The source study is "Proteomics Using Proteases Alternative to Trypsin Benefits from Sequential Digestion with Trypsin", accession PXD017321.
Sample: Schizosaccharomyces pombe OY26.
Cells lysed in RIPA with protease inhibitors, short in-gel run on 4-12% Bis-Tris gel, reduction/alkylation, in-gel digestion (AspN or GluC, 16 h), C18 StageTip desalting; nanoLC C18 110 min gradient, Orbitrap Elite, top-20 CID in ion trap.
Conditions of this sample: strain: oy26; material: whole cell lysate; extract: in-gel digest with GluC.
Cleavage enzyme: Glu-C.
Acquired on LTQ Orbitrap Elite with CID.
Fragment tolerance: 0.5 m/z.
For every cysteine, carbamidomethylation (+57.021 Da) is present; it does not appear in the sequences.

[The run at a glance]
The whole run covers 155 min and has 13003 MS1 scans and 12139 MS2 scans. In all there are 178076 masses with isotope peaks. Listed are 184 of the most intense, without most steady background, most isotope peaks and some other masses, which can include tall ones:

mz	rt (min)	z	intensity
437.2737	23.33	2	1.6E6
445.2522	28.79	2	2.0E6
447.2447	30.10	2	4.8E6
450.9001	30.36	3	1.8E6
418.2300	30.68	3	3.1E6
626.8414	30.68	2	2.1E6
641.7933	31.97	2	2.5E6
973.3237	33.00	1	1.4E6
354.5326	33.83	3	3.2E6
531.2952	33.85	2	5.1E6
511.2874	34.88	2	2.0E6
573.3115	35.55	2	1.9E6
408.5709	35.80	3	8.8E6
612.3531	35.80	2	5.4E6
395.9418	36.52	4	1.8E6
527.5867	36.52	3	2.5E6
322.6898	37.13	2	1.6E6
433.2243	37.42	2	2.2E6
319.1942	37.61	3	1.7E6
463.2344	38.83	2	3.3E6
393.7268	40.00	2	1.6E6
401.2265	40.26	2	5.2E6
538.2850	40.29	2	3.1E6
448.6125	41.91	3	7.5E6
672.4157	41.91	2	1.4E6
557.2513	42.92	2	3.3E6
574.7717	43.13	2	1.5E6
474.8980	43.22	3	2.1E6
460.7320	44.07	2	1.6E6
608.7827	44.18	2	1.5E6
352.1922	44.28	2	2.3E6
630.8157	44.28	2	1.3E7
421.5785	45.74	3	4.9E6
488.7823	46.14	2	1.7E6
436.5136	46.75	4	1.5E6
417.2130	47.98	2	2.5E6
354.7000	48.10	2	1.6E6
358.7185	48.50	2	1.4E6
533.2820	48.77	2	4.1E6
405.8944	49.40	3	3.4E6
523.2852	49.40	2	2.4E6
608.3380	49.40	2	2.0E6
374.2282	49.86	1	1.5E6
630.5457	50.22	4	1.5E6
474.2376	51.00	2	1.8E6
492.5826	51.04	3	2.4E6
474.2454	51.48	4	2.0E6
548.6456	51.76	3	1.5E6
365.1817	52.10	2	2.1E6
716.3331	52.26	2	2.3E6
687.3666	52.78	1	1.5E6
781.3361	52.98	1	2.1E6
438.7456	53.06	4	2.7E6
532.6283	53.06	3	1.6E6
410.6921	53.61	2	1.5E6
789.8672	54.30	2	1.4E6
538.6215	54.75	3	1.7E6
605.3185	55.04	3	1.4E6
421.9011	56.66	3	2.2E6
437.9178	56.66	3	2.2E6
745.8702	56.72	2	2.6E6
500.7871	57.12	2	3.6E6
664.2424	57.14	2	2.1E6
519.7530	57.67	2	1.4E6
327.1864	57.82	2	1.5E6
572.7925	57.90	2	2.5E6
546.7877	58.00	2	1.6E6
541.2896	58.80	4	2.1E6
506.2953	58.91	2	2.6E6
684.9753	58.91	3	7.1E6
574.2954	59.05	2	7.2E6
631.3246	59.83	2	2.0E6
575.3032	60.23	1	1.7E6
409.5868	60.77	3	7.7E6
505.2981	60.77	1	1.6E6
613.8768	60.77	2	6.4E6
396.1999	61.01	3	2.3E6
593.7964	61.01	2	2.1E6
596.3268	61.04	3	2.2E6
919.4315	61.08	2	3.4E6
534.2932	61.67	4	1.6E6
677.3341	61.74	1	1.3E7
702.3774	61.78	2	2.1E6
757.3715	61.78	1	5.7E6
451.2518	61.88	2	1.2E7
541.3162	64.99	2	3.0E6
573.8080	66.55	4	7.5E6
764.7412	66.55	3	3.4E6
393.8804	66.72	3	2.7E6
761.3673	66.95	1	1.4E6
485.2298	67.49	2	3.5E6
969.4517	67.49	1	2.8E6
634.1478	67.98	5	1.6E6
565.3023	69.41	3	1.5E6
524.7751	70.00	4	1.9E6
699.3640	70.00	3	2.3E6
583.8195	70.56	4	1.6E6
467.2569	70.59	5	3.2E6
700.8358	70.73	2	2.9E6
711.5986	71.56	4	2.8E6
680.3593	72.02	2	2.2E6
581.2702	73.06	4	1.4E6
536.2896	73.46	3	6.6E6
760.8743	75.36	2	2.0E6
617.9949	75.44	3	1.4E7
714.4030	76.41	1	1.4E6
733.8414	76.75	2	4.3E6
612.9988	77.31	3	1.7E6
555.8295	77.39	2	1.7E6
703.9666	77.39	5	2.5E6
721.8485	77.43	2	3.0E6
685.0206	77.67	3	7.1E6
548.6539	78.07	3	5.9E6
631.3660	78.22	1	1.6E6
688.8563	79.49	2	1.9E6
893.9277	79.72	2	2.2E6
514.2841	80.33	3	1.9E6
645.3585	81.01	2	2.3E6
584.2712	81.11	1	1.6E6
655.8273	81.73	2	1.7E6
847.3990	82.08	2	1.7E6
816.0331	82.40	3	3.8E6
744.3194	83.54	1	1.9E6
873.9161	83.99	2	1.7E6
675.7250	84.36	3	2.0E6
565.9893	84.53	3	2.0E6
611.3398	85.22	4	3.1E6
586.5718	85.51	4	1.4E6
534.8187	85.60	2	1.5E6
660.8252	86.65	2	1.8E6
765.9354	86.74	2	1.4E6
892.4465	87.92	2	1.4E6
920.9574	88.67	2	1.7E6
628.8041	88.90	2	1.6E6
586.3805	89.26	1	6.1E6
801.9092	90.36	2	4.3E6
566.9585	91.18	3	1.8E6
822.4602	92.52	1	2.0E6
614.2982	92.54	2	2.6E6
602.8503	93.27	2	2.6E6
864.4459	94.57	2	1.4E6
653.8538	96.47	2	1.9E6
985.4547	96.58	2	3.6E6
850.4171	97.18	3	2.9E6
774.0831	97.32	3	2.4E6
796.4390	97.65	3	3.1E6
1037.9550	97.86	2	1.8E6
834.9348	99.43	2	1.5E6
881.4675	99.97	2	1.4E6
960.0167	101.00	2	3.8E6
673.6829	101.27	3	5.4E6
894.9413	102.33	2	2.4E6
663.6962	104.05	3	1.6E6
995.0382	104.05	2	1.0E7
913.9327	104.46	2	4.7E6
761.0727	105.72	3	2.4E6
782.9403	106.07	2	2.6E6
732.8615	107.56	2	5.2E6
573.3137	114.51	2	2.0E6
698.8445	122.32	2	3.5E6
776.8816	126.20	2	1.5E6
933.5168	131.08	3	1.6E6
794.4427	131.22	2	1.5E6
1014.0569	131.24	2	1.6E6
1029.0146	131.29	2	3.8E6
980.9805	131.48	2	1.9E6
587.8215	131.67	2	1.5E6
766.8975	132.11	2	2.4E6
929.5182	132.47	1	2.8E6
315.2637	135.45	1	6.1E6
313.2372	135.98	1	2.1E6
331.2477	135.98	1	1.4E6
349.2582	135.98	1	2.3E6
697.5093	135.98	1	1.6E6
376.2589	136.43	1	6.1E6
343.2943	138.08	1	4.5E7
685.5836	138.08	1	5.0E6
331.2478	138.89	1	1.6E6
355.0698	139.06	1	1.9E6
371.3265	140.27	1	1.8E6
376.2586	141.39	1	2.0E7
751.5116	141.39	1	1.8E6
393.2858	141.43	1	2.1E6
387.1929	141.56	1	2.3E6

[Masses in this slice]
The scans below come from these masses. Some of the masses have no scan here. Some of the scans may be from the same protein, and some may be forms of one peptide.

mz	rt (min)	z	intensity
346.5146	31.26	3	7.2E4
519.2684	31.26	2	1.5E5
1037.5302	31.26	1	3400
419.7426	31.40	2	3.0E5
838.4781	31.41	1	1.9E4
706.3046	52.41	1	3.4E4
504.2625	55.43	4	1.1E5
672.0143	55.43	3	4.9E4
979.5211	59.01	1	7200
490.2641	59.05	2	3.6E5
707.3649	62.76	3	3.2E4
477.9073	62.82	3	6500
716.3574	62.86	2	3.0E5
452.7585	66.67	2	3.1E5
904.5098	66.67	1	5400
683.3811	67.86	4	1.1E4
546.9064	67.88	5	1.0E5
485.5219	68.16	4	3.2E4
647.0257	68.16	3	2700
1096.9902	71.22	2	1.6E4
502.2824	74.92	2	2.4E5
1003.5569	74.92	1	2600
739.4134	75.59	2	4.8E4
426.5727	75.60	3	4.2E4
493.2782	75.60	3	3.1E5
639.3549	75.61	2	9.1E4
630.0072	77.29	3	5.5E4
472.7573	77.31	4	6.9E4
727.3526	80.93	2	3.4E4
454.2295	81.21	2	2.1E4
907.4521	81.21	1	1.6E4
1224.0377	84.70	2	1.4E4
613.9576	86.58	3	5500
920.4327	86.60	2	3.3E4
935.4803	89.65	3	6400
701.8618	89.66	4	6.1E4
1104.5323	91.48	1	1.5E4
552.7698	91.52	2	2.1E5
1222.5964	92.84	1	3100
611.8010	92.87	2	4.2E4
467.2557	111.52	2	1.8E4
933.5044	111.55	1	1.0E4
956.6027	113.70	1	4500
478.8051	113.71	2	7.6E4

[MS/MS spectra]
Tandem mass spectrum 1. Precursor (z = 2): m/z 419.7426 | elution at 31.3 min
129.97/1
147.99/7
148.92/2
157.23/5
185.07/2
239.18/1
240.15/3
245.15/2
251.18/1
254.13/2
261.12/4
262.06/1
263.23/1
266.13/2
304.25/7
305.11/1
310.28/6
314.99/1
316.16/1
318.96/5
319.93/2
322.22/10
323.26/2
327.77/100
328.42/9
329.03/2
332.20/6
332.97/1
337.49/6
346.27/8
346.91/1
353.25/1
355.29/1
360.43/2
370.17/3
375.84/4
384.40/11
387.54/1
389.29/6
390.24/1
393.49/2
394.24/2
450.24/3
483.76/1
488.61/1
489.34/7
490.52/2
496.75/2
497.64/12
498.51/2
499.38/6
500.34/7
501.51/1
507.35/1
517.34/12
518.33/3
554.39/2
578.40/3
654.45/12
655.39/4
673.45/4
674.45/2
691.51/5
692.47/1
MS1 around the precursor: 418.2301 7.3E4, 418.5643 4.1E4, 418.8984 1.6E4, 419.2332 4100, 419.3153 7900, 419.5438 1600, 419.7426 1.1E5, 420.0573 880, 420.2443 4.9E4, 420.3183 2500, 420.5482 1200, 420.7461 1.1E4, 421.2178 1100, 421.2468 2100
Likeliest peptide: ALHQKLE
Confidence: 98%
Other possibilities: n/a
From: Putative D-3-phosphoglycerate dehydrogenase (SPCC364.07, P87228)
Peak assignments:
ion	m/z
y1	147.99
a2	157.23
b2	185.07
y2	261.12
b3-18	304.25
b3	322.22
y5^2	327.77
b6^2	346.27
y6^2	384.40
y3	389.29
y3+i	390.24
b4	450.24
y4-18	499.38
y4-17	500.34
y4-17+i	501.51
y4	517.34
y4+i	518.33
b5	578.40
y5	654.45
y5+i	655.39
b6-18	673.45
b6	691.51
b6+i	692.47

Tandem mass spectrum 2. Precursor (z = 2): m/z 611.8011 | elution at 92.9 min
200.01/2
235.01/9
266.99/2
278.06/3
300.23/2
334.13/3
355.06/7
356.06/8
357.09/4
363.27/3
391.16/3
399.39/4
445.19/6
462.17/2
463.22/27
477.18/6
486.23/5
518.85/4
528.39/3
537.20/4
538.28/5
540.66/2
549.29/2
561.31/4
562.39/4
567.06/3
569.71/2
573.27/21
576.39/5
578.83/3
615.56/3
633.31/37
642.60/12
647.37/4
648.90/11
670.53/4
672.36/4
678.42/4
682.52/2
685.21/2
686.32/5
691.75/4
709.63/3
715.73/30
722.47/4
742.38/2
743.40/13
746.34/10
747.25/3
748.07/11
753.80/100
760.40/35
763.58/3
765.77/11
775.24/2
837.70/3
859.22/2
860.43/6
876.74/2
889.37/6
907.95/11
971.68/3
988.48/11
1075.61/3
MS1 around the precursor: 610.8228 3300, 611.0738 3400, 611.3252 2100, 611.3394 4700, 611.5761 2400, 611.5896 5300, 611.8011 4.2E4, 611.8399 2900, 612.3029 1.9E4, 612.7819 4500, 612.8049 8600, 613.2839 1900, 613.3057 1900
Likeliest peptide: AQYNIGIEVSE
Confidence: 99%
Other possibilities: n/a
From: Putative D-3-phosphoglycerate dehydrogenase (SPCC364.07, P87228)
Peak assignments:
ion	m/z
b2	200.01
y2	235.01
y3	334.13
b3	363.27
y4-18	445.19
y4	463.22
b4	477.18
b5-17	573.27
y6	633.31
b6	647.37
b7-18	742.38
b7-17	743.40
y7	746.34
y7+i	747.25
b7	760.40
y8	860.43
b8	889.37
b9	988.48
b10	1075.61

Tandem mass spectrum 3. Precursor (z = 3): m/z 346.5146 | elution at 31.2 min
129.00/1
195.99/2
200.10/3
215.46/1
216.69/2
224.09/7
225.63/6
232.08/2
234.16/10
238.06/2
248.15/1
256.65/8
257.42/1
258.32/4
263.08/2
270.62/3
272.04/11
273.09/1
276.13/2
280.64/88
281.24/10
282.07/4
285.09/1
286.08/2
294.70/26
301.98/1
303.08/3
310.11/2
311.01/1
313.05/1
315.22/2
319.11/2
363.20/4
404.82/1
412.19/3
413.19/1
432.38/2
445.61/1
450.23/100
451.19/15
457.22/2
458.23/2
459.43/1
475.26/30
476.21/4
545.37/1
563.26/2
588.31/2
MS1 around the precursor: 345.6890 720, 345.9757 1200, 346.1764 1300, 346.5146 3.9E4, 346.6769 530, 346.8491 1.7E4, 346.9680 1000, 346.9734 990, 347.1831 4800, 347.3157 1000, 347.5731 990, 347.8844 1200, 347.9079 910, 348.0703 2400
Likeliest peptide: TKNMISSKE
Confidence: 99%
Other possibilities: n/a
From: Putative D-3-phosphoglycerate dehydrogenase (SPCC364.07, P87228)
Peak assignments:
ion	m/z
y4^2	225.63
b4^2	238.06
b5^2	294.70
y3	363.20
y4	450.23
y4+i	451.19
b4-17	458.23
b4	475.26
b4+i	476.21
y5	563.26

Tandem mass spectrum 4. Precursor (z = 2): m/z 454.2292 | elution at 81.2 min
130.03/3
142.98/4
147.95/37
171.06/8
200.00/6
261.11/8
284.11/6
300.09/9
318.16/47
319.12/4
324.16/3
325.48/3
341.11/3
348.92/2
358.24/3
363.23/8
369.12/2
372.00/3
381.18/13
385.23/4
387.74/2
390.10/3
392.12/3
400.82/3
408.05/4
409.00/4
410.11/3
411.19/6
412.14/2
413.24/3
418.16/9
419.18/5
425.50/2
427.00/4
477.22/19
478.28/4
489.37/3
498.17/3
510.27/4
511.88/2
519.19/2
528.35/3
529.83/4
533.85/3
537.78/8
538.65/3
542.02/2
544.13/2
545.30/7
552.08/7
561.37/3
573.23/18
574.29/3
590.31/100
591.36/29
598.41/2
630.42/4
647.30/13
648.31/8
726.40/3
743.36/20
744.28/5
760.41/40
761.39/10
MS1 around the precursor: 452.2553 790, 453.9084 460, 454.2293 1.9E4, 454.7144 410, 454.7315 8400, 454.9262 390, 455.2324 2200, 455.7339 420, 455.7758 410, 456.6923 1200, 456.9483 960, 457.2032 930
Against scan 2, this peptide measures about 315.14 Da lighter. Recurring here: scan 2's b3, b4, b6 and b7. Shifted by that mass: that scan's y4 to 147.95 (y1 here), y6 to 318.16 (y3 here), y8 to 545.30 (y5 here).
Likeliest peptide: AQYNIGIE
Confidence: 99%
Other possibilities: n/a
From: Putative D-3-phosphoglycerate dehydrogenase (SPCC364.07, P87228)
Peak assignments:
ion	m/z
y1-18	130.03
y1	147.95
y2	261.11
y3-18	300.09
y3	318.16
b3	363.23
y4-18	413.24
b4	477.22
b4+i	478.28
y5	545.30
b5-17	573.23
b5-17+i	574.29
b5	590.31
b5+i	591.36
b6	647.30
b7-17	743.36
b7-17+i	744.28
b7	760.41
b7+i	761.39

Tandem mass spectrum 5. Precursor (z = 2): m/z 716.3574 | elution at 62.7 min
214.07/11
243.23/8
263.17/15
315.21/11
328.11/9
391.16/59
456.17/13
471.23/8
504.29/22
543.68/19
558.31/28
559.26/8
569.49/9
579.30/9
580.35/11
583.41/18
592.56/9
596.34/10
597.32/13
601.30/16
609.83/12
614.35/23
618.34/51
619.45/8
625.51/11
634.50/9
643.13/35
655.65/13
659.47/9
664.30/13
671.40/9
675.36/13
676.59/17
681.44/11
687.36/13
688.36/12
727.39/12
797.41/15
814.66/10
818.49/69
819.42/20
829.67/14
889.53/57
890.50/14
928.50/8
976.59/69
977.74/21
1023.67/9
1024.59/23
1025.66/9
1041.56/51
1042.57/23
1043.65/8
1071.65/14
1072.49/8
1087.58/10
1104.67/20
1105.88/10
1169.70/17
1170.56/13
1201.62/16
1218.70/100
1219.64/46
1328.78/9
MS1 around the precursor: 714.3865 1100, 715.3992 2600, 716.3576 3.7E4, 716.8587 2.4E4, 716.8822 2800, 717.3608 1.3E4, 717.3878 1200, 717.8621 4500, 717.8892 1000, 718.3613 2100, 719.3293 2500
Likeliest peptide: NVNQSALSNLKDE
Confidence: 99%
Other possibilities: n/a
From: Putative D-3-phosphoglycerate dehydrogenase (SPCC364.07, P87228)
Peak assignments:
ion	m/z
b2	214.07
y2	263.17
b3	328.11
y3	391.16
b4	456.17
y4	504.29
b6-18	596.34
b6-17	597.32
y5-17	601.30
y11^2	609.83
b6	614.35
y5	618.34
y5+i	619.45
b12^2	643.13
y12^2	659.47
y6-18	687.36
b7	727.39
b8-17	797.41
y7	818.49
y7+i	819.42
y8	889.53
y8+i	890.50
b9	928.50
y9	976.59
y9+i	977.74
b10-18	1023.67
b10-17	1024.59
b10-17+i	1025.66
b10	1041.56
b10+i	1042.57
y10-17	1087.58
y10	1104.67
b11	1169.70
b11+i	1170.56
y11-17	1201.62
y11	1218.70
y11+i	1219.64

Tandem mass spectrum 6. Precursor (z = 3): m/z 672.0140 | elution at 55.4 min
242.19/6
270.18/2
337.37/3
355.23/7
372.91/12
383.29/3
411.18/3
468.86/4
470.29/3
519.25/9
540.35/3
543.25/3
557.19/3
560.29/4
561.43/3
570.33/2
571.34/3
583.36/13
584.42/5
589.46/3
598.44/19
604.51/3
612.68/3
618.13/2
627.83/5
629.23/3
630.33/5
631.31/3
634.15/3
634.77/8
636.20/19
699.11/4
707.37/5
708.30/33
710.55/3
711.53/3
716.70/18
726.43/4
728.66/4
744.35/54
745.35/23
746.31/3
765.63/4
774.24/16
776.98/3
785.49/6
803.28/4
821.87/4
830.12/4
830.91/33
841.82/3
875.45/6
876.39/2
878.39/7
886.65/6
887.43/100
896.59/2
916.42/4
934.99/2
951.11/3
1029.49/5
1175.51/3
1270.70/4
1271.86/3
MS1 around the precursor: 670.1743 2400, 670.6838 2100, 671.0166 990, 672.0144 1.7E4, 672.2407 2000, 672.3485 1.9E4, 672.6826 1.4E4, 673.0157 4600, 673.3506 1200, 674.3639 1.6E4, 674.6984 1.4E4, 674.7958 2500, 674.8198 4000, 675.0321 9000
Likeliest peptide: LKILDQKGNEMPQGKEGE
Confidence: 99%
Other possibilities: n/a
From: Oxalate--CoA ligase (pcs60, O74976)
Peak assignments:
ion	m/z
b2	242.19
b3	355.23
y7^2	372.91
y5	519.25
b10^2	570.33
b5	583.36
b5+i	584.42
y17^3	634.77
b11^2	636.20
y13^2	716.70
y7-18	726.43
y7	744.35
y7+i	745.35
y14^2	774.24
b14^2	776.98
y8	875.45
y8+i	876.39
b8	896.59
y17^2	951.11
y11	1175.51
b11	1270.70
b11+i	1271.86

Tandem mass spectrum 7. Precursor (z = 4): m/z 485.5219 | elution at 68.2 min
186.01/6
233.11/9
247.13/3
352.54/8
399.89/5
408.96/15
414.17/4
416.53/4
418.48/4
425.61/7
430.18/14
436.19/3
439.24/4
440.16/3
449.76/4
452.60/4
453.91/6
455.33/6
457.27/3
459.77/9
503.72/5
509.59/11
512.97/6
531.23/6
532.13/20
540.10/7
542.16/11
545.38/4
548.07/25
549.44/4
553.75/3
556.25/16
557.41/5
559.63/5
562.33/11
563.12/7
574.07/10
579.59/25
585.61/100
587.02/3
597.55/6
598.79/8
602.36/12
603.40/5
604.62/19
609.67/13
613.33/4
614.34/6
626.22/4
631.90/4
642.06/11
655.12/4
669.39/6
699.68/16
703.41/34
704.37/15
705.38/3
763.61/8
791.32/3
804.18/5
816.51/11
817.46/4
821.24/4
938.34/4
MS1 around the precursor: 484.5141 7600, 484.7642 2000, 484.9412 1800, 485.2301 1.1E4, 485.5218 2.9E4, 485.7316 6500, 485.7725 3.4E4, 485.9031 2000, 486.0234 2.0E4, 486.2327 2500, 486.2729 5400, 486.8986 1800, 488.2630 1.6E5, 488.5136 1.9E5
Likeliest peptide: GKLDKDGYVFITGRIKE
Confidence: 99%
Other possibilities: n/a
From: Oxalate--CoA ligase (pcs60, O74976)
Peak assignments:
ion	m/z
b2	186.01
y6^2	352.54
y7^2	408.96
b4	414.17
b8-18^2	430.18
b8^2	439.24
y13^3	509.59
y9^2	532.13
y4	545.38
y14^3	548.07
b10^2	562.33
y15^3	585.61
y5	602.36
y5+i	603.40
y10^2	613.33
y11^2	642.06
b12^2	669.39
y12^2	699.68
y6	703.41
y6+i	704.37
y13^2	763.61
y7	816.51
y7+i	817.46

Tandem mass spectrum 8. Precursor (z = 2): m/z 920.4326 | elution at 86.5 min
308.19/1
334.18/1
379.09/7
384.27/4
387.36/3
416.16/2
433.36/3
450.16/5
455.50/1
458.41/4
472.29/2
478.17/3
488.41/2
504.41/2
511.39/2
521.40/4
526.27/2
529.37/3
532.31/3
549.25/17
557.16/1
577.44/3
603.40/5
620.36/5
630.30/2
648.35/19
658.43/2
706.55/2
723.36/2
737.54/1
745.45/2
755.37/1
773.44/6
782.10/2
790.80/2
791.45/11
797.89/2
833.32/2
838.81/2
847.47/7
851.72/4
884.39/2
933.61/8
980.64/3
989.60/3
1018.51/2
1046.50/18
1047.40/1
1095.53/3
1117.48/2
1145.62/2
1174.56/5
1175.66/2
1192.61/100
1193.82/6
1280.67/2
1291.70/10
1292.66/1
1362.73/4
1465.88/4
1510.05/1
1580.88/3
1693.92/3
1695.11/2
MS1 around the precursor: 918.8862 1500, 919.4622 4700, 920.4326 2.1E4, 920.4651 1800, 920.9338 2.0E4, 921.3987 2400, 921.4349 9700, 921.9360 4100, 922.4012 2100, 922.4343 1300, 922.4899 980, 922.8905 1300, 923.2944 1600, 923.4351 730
Likeliest peptide: AVCFAVPDEKYGQDIQ
Confidence: 99%
Other possibilities: n/a
From: Oxalate--CoA ligase (pcs60, O74976)
Peak assignments:
ion	m/z
a4	450.16
b4	478.17
a5	521.40
b5-17	532.31
b5	549.25
a6	620.36
b6	648.35
y6	723.36
y7	851.72
y8	980.64
b9	989.60
y9	1095.53
y10-18	1174.56
y10	1192.61
b11	1280.67
y11	1291.70
y11+i	1292.66
y12	1362.73
b13	1465.88
b14	1580.88
b15	1693.92
b15+i	1695.11

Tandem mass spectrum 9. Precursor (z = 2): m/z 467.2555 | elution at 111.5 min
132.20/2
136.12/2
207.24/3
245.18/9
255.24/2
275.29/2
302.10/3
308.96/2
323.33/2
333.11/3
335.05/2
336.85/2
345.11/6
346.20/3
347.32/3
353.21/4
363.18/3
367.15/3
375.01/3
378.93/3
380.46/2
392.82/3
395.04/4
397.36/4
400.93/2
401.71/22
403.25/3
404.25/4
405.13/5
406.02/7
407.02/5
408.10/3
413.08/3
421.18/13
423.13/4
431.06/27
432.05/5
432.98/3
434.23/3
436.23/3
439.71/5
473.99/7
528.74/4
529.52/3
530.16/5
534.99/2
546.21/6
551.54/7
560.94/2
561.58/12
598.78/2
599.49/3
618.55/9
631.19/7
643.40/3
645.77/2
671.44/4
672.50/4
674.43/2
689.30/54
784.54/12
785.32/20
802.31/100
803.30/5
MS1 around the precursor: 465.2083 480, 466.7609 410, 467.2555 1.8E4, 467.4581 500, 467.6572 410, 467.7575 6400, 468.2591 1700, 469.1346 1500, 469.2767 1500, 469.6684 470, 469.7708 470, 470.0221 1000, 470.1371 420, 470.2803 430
Likeliest peptide: QFLNDALL
Confidence: 85%
Other possibilities: n/a
From: 2-oxoglutarate dehydrogenase, mitochondrial (kgd1, O74378)
Peak assignments:
ion	m/z
y1	132.20
y2	245.18
y4	431.06
y4+i	432.05
b5	618.55
b6	689.30
b7-18	784.54
b7-17	785.32
b7	802.31
b7+i	803.30

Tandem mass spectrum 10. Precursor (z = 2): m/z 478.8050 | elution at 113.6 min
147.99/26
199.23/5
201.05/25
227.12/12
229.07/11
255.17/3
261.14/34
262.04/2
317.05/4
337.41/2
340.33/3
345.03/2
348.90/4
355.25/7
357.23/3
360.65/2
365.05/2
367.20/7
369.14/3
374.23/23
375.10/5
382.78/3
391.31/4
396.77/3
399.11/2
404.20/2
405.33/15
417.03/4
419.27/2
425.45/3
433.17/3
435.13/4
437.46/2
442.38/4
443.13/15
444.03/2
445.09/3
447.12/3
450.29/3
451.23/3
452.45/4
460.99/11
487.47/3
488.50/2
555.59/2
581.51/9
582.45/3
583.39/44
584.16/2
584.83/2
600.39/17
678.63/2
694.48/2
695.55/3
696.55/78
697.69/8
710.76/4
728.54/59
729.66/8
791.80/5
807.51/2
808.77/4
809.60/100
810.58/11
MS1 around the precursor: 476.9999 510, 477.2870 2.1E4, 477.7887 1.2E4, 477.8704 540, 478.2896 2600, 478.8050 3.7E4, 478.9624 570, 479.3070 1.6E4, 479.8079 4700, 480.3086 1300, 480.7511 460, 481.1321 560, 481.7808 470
Likeliest peptide: DIKILLLE
Confidence: 98%
Other possibilities: n/a
From: Putative D-3-phosphoglycerate dehydrogenase (SPCC364.07, P87228) (or a close relative)
Peak assignments:
ion	m/z
y1	147.99
a2	201.05
b2	229.07
y2	261.14
b3	357.23
y3	374.23
y3+i	375.10
b7^2	405.33
b5	583.39
y5	600.39
b6	696.55
b6+i	697.69
y6	728.54
y6+i	729.66
b7	809.60
b7+i	810.58

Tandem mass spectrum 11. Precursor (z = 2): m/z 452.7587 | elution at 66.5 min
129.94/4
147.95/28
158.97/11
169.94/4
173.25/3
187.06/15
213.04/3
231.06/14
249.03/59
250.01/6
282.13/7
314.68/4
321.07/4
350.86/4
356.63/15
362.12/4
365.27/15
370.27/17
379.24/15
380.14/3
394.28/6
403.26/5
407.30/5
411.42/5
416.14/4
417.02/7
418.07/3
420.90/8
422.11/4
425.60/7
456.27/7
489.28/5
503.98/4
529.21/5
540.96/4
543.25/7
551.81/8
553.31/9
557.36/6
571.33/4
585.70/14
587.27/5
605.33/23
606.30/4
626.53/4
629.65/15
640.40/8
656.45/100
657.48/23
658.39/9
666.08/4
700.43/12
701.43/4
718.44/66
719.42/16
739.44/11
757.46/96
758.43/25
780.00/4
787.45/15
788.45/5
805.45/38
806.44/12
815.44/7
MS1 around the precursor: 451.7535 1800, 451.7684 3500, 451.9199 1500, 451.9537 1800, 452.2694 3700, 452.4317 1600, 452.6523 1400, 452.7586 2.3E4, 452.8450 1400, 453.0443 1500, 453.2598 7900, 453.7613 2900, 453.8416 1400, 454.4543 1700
Likeliest peptide: VSLRSLTE
Confidence: 99%
Other possibilities: n/a
From: Putative D-3-phosphoglycerate dehydrogenase (SPCC364.07, P87228)
Peak assignments:
ion	m/z
y1	147.95
a2	158.97
b2	187.06
y2-18	231.06
y2	249.03
b3-18	282.13
y3	362.12
b7^2	379.24
y7^2	403.26
b4	456.27
b5	543.25
y5-18	587.27
y5	605.33
y5+i	606.30
b6	656.45
b6+i	657.48
y6-18	700.43
y6	718.44
y6+i	719.42
b7-18	739.44
b7	757.46
b7+i	758.43
y7-18	787.45
y7	805.45
y7+i	806.44

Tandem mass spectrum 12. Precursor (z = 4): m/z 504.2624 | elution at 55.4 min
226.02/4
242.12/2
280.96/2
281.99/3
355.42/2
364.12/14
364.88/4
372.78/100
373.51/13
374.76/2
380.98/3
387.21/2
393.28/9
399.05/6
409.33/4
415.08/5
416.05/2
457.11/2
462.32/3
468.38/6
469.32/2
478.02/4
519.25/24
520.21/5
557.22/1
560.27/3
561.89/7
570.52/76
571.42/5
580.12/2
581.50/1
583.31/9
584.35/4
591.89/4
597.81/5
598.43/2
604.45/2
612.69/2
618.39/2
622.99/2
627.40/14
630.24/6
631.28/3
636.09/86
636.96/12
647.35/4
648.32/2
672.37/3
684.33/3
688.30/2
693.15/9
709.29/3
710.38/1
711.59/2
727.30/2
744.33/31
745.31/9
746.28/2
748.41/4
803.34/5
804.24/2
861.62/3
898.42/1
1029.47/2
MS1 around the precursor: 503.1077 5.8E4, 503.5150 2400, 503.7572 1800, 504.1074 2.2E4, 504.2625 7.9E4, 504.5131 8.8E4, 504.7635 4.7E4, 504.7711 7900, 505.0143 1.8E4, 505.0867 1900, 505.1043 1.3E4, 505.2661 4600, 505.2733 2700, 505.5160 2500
The same neutral mass as scan 6, at another charge and at about the same time. The peaks in common include that scan's b2, b3, b5, b10^2, b11^2, y5, y7 and y7^2.
Likeliest peptide: LKILDQKGNEMPQGKEGE
Confidence: 99%
Other possibilities: n/a
From: Oxalate--CoA ligase (pcs60, O74976)
Peak assignments:
ion	m/z
b2	242.12
b3	355.42
y7^2	372.78
y4	462.32
b4	468.38
b4+i	469.32
y5	519.25
y5+i	520.21
b10^2	570.52
b5	583.31
b5+i	584.35
y6-17	630.24
y6-17+i	631.28
b11^2	636.09
y6	647.35
y6+i	648.32
b12^2	684.33
b6	711.59
y7	744.33
y7+i	745.31
b13^2	748.41

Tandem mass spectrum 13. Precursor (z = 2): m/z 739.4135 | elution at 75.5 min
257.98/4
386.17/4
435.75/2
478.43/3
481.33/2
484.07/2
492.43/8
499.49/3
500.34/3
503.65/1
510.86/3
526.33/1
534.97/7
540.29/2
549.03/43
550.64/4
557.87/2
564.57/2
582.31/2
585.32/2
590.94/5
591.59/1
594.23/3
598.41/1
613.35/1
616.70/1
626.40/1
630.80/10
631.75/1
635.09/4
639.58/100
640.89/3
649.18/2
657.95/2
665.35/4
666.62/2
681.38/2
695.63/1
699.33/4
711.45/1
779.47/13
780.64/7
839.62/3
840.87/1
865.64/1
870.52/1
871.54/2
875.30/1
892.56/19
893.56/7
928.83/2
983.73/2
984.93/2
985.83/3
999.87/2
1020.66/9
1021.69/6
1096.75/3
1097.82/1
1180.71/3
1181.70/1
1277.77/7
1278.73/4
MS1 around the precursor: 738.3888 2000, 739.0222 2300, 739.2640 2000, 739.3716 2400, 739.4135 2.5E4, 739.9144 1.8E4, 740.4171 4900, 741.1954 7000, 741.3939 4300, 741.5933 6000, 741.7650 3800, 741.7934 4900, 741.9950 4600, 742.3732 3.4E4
Likeliest peptide: SLPCKINTRLLY
Confidence: 99%
Other possibilities: n/a
From: Putative D-3-phosphoglycerate dehydrogenase (SPCC364.07, P87228)
Peak assignments:
ion	m/z
y8^2	510.86
y4	564.57
y9^2	590.94
y10-18^2 or y10-17^2	630.80
y10^2	639.58
y5	665.35
b6-18	681.38
b6	699.33
y6	779.47
y6+i	780.64
y7	892.56
y7+i	893.56
y8	1020.66
y8+i	1021.69
y9	1180.71
y9+i	1181.70
y10	1277.77

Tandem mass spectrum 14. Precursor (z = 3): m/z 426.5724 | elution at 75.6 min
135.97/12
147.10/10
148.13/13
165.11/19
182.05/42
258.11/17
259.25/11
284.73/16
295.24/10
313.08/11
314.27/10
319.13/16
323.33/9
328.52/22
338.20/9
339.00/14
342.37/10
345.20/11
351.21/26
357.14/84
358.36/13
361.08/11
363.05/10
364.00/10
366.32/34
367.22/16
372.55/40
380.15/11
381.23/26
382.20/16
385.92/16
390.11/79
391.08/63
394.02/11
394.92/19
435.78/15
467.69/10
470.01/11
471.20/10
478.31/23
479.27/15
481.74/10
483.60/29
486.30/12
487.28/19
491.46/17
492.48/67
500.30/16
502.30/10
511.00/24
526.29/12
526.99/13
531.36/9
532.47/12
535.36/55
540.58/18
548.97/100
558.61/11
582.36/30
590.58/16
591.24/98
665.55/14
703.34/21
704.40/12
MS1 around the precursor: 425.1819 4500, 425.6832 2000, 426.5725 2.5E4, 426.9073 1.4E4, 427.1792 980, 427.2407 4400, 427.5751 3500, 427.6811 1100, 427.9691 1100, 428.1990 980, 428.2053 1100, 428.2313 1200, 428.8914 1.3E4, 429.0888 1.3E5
Likeliest peptide: PCKINTRLLY
Confidence: 99%
Other possibilities: n/a
From: Putative D-3-phosphoglycerate dehydrogenase (SPCC364.07, P87228)
Peak assignments:
ion	m/z
Y immonium	135.97
y1	182.05
b2	258.11
y2	295.24
b9^3	366.32
y6^2 or y3-18	390.11
b7^2	435.78
b8^2	492.48
y8^2	511.00
b9^2	548.97
y9^2	591.24

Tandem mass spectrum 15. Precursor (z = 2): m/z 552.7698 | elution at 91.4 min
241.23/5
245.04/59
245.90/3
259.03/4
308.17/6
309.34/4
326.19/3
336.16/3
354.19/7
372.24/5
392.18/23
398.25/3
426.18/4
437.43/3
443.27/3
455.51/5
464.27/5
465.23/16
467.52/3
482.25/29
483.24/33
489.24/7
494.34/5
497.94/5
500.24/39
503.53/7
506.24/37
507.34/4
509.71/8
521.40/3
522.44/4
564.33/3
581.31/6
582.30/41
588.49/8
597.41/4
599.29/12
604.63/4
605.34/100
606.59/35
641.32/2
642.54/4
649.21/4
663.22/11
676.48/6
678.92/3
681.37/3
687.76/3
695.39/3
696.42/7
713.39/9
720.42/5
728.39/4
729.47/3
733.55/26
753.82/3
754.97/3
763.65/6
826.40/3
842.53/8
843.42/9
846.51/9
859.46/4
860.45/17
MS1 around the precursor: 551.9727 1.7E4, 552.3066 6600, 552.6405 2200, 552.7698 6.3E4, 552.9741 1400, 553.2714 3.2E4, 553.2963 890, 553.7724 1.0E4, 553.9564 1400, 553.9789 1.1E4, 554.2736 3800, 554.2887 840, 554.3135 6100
Likeliest peptide: GNSIGAVNFPE
Confidence: 99%
Other possibilities: n/a
From: Putative D-3-phosphoglycerate dehydrogenase (SPCC364.07, P87228)
Peak assignments:
ion	m/z
y2	245.04
b3	259.03
b4-18	354.19
b4	372.24
y3	392.18
b6-18	482.25
b6-17	483.24
y4-17	489.24
b6	500.24
y4	506.24
y4+i	507.34
b7-18	581.31
b7-17	582.30
b7	599.29
y5	605.34
b8-18	695.39
b8-17	696.42
b8	713.39
y7	733.55
b9-18	842.53
b9-17	843.42
y8	846.51
b9	860.45

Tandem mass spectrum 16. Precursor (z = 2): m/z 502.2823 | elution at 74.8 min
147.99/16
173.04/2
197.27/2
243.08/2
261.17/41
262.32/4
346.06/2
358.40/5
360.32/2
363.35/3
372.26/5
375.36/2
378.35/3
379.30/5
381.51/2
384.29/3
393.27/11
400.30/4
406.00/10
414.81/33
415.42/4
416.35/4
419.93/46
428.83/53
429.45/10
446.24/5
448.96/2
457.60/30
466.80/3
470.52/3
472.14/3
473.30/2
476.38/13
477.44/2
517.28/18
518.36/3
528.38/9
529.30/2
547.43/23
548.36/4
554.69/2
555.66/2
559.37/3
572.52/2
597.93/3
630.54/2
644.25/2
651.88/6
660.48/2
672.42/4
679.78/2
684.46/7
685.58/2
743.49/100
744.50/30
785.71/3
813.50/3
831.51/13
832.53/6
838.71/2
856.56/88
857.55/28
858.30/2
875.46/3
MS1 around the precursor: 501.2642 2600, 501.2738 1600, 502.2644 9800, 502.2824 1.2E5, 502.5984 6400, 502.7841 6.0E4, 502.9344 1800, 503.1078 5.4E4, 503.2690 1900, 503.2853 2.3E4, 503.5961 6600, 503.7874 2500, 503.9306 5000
Likeliest peptide: ATFRAPVLE
Confidence: 99%
Other possibilities: n/a
From: Oxalate--CoA ligase (pcs60, O74976)
Peak assignments:
ion	m/z
y1	147.99
y2	261.17
y3	360.32
b8^2	428.83
y8^2	466.80
b4	476.38
b4+i	477.44
y5	528.38
b5	547.43
b5+i	548.36
y6	684.46
y6+i	685.58
b7	743.49
b7+i	744.50
y7-18	813.50
y7	831.51
y7+i	832.53
b8	856.56
b8+i	857.55

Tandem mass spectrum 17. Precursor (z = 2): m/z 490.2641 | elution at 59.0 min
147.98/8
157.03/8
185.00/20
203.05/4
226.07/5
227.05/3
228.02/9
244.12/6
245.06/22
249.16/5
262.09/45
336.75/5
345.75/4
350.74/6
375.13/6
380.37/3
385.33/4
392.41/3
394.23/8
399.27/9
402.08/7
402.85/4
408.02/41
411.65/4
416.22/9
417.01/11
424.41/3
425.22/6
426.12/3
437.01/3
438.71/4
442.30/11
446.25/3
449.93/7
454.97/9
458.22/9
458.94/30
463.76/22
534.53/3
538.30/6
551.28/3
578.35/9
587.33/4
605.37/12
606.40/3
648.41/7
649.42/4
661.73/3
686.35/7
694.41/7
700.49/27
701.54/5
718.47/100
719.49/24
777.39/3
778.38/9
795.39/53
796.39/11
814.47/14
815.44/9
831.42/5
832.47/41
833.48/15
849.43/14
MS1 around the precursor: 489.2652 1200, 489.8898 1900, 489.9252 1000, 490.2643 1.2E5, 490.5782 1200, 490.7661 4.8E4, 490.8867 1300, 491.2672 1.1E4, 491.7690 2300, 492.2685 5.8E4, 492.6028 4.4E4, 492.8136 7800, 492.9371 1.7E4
Likeliest peptide: ALTRYINE
Confidence: 99%
Other possibilities: n/a
From: Putative D-3-phosphoglycerate dehydrogenase (SPCC364.07, P87228)
Peak assignments:
ion	m/z
y1	147.98
b2	185.00
y2-18	244.12
y2-17	245.06
y2	262.09
y3	375.13
b4-17	425.22
b4	442.30
y7^2	454.97
y4	538.30
b5-18	587.33
b5	605.37
b5+i	606.40
y5	694.41
b6-18	700.49
b6	718.47
b6+i	719.49
y6-18	777.39
y6-17	778.38
y6	795.39
y6+i	796.39
b7-18	814.47
b7	832.47
b7+i	833.48

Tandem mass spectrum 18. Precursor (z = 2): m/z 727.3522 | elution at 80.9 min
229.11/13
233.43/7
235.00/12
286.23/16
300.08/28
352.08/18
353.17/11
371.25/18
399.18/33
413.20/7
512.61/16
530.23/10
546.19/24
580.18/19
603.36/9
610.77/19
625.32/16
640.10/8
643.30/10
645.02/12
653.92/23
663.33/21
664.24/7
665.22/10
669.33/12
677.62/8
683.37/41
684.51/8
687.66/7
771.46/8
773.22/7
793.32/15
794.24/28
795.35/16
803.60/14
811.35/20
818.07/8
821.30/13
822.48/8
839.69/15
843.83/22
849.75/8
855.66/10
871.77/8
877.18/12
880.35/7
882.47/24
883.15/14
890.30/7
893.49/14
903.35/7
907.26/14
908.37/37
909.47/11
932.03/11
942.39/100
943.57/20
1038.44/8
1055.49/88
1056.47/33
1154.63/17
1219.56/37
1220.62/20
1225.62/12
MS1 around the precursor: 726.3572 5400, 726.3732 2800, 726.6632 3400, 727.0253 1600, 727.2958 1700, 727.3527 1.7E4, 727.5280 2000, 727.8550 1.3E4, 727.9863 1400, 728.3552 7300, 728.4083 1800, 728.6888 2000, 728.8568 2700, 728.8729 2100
Likeliest peptide: IDAVLMQHPDVSE
Confidence: 99%
Other possibilities: n/a
From: Oxalate--CoA ligase (pcs60, O74976)
Peak assignments:
ion	m/z
b2	229.11
y2	235.00
b3	300.08
a4	371.25
b4	399.18
y5	546.19
b6-18	625.32
b6	643.30
b12^2	653.92
y6	683.37
y6+i	684.51
b7	771.46
y7-18	793.32
y7	811.35
b8-18	890.30
b8	908.37
b8+i	909.47
y8	942.39
y8+i	943.57
y9-17	1038.44
y9	1055.49
y9+i	1056.47
y10	1154.63
b11	1219.56
b11+i	1220.62
y11	1225.62

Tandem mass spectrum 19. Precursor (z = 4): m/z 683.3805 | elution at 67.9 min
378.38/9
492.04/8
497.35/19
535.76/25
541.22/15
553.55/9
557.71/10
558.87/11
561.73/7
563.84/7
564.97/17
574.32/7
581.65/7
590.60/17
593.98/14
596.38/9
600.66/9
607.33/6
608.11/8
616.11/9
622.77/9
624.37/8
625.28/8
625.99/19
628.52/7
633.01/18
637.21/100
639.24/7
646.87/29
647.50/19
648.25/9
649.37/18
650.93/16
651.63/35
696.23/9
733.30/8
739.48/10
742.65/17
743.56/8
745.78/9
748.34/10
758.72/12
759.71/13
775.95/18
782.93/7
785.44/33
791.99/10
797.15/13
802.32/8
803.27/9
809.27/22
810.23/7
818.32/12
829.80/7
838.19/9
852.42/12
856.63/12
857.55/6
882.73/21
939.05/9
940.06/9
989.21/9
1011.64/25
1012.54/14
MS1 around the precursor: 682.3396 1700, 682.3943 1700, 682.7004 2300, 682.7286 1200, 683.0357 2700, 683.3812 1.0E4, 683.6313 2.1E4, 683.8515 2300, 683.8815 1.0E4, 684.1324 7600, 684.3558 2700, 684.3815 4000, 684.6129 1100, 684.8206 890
Likeliest peptide: ADRNAARVLFVHRNVPGVLRQVNE
Confidence: 98%
Other possibilities: n/a
From: Putative D-3-phosphoglycerate dehydrogenase (SPCC364.07, P87228)
Peak assignments:
ion	m/z
b7^2	378.38
b11^2	607.33
y13^2	759.71
y14^2	809.27
y15^2	882.73
y16^2	939.05
y9	1011.64
y9+i	1012.54

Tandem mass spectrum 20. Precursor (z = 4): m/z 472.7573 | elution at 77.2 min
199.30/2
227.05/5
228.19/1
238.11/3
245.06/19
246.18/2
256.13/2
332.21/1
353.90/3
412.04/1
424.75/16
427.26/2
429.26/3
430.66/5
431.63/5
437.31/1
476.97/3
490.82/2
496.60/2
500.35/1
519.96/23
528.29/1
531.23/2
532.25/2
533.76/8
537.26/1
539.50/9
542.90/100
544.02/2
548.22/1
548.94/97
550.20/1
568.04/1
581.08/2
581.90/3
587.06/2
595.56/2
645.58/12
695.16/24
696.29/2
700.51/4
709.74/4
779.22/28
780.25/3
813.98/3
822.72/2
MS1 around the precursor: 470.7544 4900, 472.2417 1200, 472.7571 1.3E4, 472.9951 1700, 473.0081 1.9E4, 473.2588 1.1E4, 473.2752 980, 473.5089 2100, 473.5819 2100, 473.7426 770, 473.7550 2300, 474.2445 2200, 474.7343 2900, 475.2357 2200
Likeliest peptide: LLHRADFVSLHVPASPE
Confidence: 99%
Other possibilities: n/a
From: Putative D-3-phosphoglycerate dehydrogenase (SPCC364.07, P87228)
Peak assignments:
ion	m/z
y2	245.06
b11-18^3 or y8^2	424.75
b8^2	476.97
b15-18^3 or b15-17^3	542.90
b15^3	548.94
b11^2	645.58
b12^2	695.16
b14^2	779.22

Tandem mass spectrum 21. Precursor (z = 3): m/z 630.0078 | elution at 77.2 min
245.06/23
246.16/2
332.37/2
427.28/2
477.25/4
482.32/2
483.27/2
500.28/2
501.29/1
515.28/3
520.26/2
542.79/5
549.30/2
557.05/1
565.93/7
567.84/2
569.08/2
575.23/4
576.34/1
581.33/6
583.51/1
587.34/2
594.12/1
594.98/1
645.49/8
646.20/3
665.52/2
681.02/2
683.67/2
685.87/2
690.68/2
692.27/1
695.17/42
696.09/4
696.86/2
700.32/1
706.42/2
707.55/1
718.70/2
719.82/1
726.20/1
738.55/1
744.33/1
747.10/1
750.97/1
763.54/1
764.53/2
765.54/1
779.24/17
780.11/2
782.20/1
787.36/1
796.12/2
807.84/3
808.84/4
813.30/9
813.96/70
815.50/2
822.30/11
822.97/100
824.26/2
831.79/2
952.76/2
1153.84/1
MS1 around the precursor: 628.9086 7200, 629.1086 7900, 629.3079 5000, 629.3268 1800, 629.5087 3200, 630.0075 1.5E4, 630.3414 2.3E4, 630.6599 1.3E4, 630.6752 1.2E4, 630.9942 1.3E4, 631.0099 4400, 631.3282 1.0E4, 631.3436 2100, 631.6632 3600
The same neutral mass as scan 20, at another charge and at about the same time. Shared peaks include scan 20's b8^2, b11^2, b12^2, b14^2 and y2.
Likeliest peptide: LLHRADFVSLHVPASPE
Confidence: 99%
Other possibilities: n/a
From: Putative D-3-phosphoglycerate dehydrogenase (SPCC364.07, P87228)
Peak assignments:
ion	m/z
y2	245.06
y3	332.37
b7^2	427.28
b8^2	477.25
b11^2	645.49
b12^2	695.17
b14^2	779.24
b15-18^2	813.30
b15^2 or y15-18^2	822.30

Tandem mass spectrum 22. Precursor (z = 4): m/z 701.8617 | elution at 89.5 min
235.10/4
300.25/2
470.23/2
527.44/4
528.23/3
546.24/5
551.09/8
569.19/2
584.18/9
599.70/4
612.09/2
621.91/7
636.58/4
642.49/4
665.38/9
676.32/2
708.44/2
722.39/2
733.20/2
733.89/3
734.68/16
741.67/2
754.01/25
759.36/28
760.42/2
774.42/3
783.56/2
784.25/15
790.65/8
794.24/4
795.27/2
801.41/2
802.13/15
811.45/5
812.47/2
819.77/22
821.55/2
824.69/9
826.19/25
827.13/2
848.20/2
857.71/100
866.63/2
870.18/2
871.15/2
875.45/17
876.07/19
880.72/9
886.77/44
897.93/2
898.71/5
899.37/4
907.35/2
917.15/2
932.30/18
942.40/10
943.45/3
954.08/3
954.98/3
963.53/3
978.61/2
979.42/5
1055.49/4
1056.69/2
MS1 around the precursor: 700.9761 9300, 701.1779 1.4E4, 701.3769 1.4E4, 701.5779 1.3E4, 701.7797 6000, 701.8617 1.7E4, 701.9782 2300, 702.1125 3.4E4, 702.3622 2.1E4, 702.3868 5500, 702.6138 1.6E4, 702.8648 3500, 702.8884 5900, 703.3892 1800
Relative to scan 18, the neutral mass is about 1350.73 Da heavier. Recurring here: scan 18's y2, y5, y7, y8 and y9.
Likeliest peptide: LVNRGGEKISPAEIDAVLMQHPDVSE
Confidence: 99%
Other possibilities: n/a
From: Oxalate--CoA ligase (pcs60, O74976)
Peak assignments:
ion	m/z
y2	235.10
y5	546.24
b17^3	584.18
y6-18 or b19^3	665.38
b13^2	676.32
b21^3	754.01
b15^2	790.65
y7	811.45
y7+i	812.47
b23^3	824.69
b16^2	826.19
b24^3	857.71
b17^2	875.45
y16^2	876.07
b25^3	886.77
b18^2	932.30
y8	942.40
y8+i	943.45
y9	1055.49
y9+i	1056.69

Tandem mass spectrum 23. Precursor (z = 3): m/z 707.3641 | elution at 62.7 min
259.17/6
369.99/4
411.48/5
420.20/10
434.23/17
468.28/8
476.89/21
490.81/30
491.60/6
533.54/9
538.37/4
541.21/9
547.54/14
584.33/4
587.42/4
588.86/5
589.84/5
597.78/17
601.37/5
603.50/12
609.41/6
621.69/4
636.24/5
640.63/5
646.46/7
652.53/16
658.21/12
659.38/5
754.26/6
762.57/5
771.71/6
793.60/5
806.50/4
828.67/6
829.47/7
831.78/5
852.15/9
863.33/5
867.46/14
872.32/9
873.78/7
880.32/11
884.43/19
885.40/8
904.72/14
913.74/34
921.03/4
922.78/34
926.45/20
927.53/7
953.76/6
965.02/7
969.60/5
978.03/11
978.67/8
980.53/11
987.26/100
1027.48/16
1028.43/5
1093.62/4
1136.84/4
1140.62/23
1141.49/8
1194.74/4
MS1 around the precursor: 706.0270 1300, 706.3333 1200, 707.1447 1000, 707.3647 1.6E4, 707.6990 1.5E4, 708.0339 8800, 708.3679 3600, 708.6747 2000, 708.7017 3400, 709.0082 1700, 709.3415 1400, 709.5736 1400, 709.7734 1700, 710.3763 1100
Likeliest peptide: LTHCKNIILTPHIGGSTEE
Confidence: 99%
Other possibilities: n/a
From: Putative D-3-phosphoglycerate dehydrogenase (SPCC364.07, P87228)
Peak assignments:
ion	m/z
y2-18	259.17
b7^2	434.23
b8^2	490.81
b9^2	547.54
b10-18^2	588.86
b10^2	597.78
b11^2	646.46
b6	754.26
b15^2	828.67
y8	829.47
b7	867.46
b16^2	872.32
b17-18^2	913.74
b17^2	922.78
y9	926.45
y9+i	927.53
b18-18^2	978.03
b8	980.53
b18^2	987.26
y10	1027.48
y10+i	1028.43
b9	1093.62
y11	1140.62
y11+i	1141.49
b10	1194.74

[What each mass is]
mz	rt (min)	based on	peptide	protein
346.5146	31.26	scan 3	TKNMISSKE	SPCC364.07
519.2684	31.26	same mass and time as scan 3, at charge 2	TKNMISSKE	SPCC364.07
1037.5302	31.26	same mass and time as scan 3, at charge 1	TKNMISSKE	SPCC364.07
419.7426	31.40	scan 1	ALHQKLE	SPCC364.07
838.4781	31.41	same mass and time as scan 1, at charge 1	ALHQKLE	SPCC364.07
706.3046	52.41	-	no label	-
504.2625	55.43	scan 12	LKILDQKGNEMPQGKEGE	pcs60
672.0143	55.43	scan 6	LKILDQKGNEMPQGKEGE	pcs60
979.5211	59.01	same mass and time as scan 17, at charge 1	ALTRYINE	SPCC364.07
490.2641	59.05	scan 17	ALTRYINE	SPCC364.07
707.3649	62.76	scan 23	LTHCKNIILTPHIGGSTEE	SPCC364.07
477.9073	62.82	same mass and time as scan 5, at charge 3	NVNQSALSNLKDE	SPCC364.07
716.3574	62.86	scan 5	NVNQSALSNLKDE	SPCC364.07
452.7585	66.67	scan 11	VSLRSLTE	SPCC364.07
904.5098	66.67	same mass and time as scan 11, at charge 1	VSLRSLTE	SPCC364.07
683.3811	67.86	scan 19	ADRNAARVLFVHRNVPGVLRQVNE	SPCC364.07
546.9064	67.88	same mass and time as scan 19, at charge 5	ADRNAARVLFVHRNVPGVLRQVNE	SPCC364.07
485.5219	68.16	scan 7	GKLDKDGYVFITGRIKE	pcs60
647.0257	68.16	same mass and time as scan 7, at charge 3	GKLDKDGYVFITGRIKE	pcs60
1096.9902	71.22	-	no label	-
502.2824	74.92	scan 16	ATFRAPVLE	pcs60
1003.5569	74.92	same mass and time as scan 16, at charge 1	ATFRAPVLE	pcs60
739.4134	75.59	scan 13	SLPCKINTRLLY	SPCC364.07
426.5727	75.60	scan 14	PCKINTRLLY	SPCC364.07
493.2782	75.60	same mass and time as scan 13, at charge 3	SLPCKINTRLLY	SPCC364.07
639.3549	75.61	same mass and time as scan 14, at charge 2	PCKINTRLLY	SPCC364.07
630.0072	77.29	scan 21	LLHRADFVSLHVPASPE	SPCC364.07
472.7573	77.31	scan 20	LLHRADFVSLHVPASPE	SPCC364.07
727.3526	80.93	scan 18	IDAVLMQHPDVSE	pcs60
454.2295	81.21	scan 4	AQYNIGIE	SPCC364.07
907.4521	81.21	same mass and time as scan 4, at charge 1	AQYNIGIE	SPCC364.07
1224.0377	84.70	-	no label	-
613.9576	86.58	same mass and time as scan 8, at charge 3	AVCFAVPDEKYGQDIQ	pcs60
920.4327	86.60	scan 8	AVCFAVPDEKYGQDIQ	pcs60
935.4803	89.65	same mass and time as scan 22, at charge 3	LVNRGGEKISPAEIDAVLMQHPDVSE	pcs60
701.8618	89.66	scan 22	LVNRGGEKISPAEIDAVLMQHPDVSE	pcs60
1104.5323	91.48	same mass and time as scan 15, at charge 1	GNSIGAVNFPE	SPCC364.07
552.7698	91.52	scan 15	GNSIGAVNFPE	SPCC364.07
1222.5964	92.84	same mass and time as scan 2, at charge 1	AQYNIGIEVSE	SPCC364.07
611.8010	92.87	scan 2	AQYNIGIEVSE	SPCC364.07
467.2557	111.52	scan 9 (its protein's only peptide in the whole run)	QFLNDALL	kgd1 (rests on one peptide)
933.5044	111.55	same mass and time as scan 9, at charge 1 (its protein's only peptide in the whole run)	QFLNDALL	kgd1 (rests on one peptide)
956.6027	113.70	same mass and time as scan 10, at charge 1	DIKILLLE	SPCC364.07 (or a close relative)
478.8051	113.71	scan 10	DIKILLLE	SPCC364.07 (or a close relative)

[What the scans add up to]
- Scans 1, 2, 3, 4, 5, 10, 11, 13, 14, 15, 17, 19, 20, 21 and 23: 14 peptides of Putative D-3-phosphoglycerate dehydrogenase (SPCC364.07, P87228). These scans cover residues 55-75, 244-269, 333-413 and 448-466 of its 466 residues. 1 of the peptides could also come from a close relative.
- Scans 6, 7, 8, 12, 16, 18 and 22: 6 peptides of Oxalate--CoA ligase (pcs60, O74976). These scans cover residues 296-304, 338-355 and 390-448 of its 512 residues.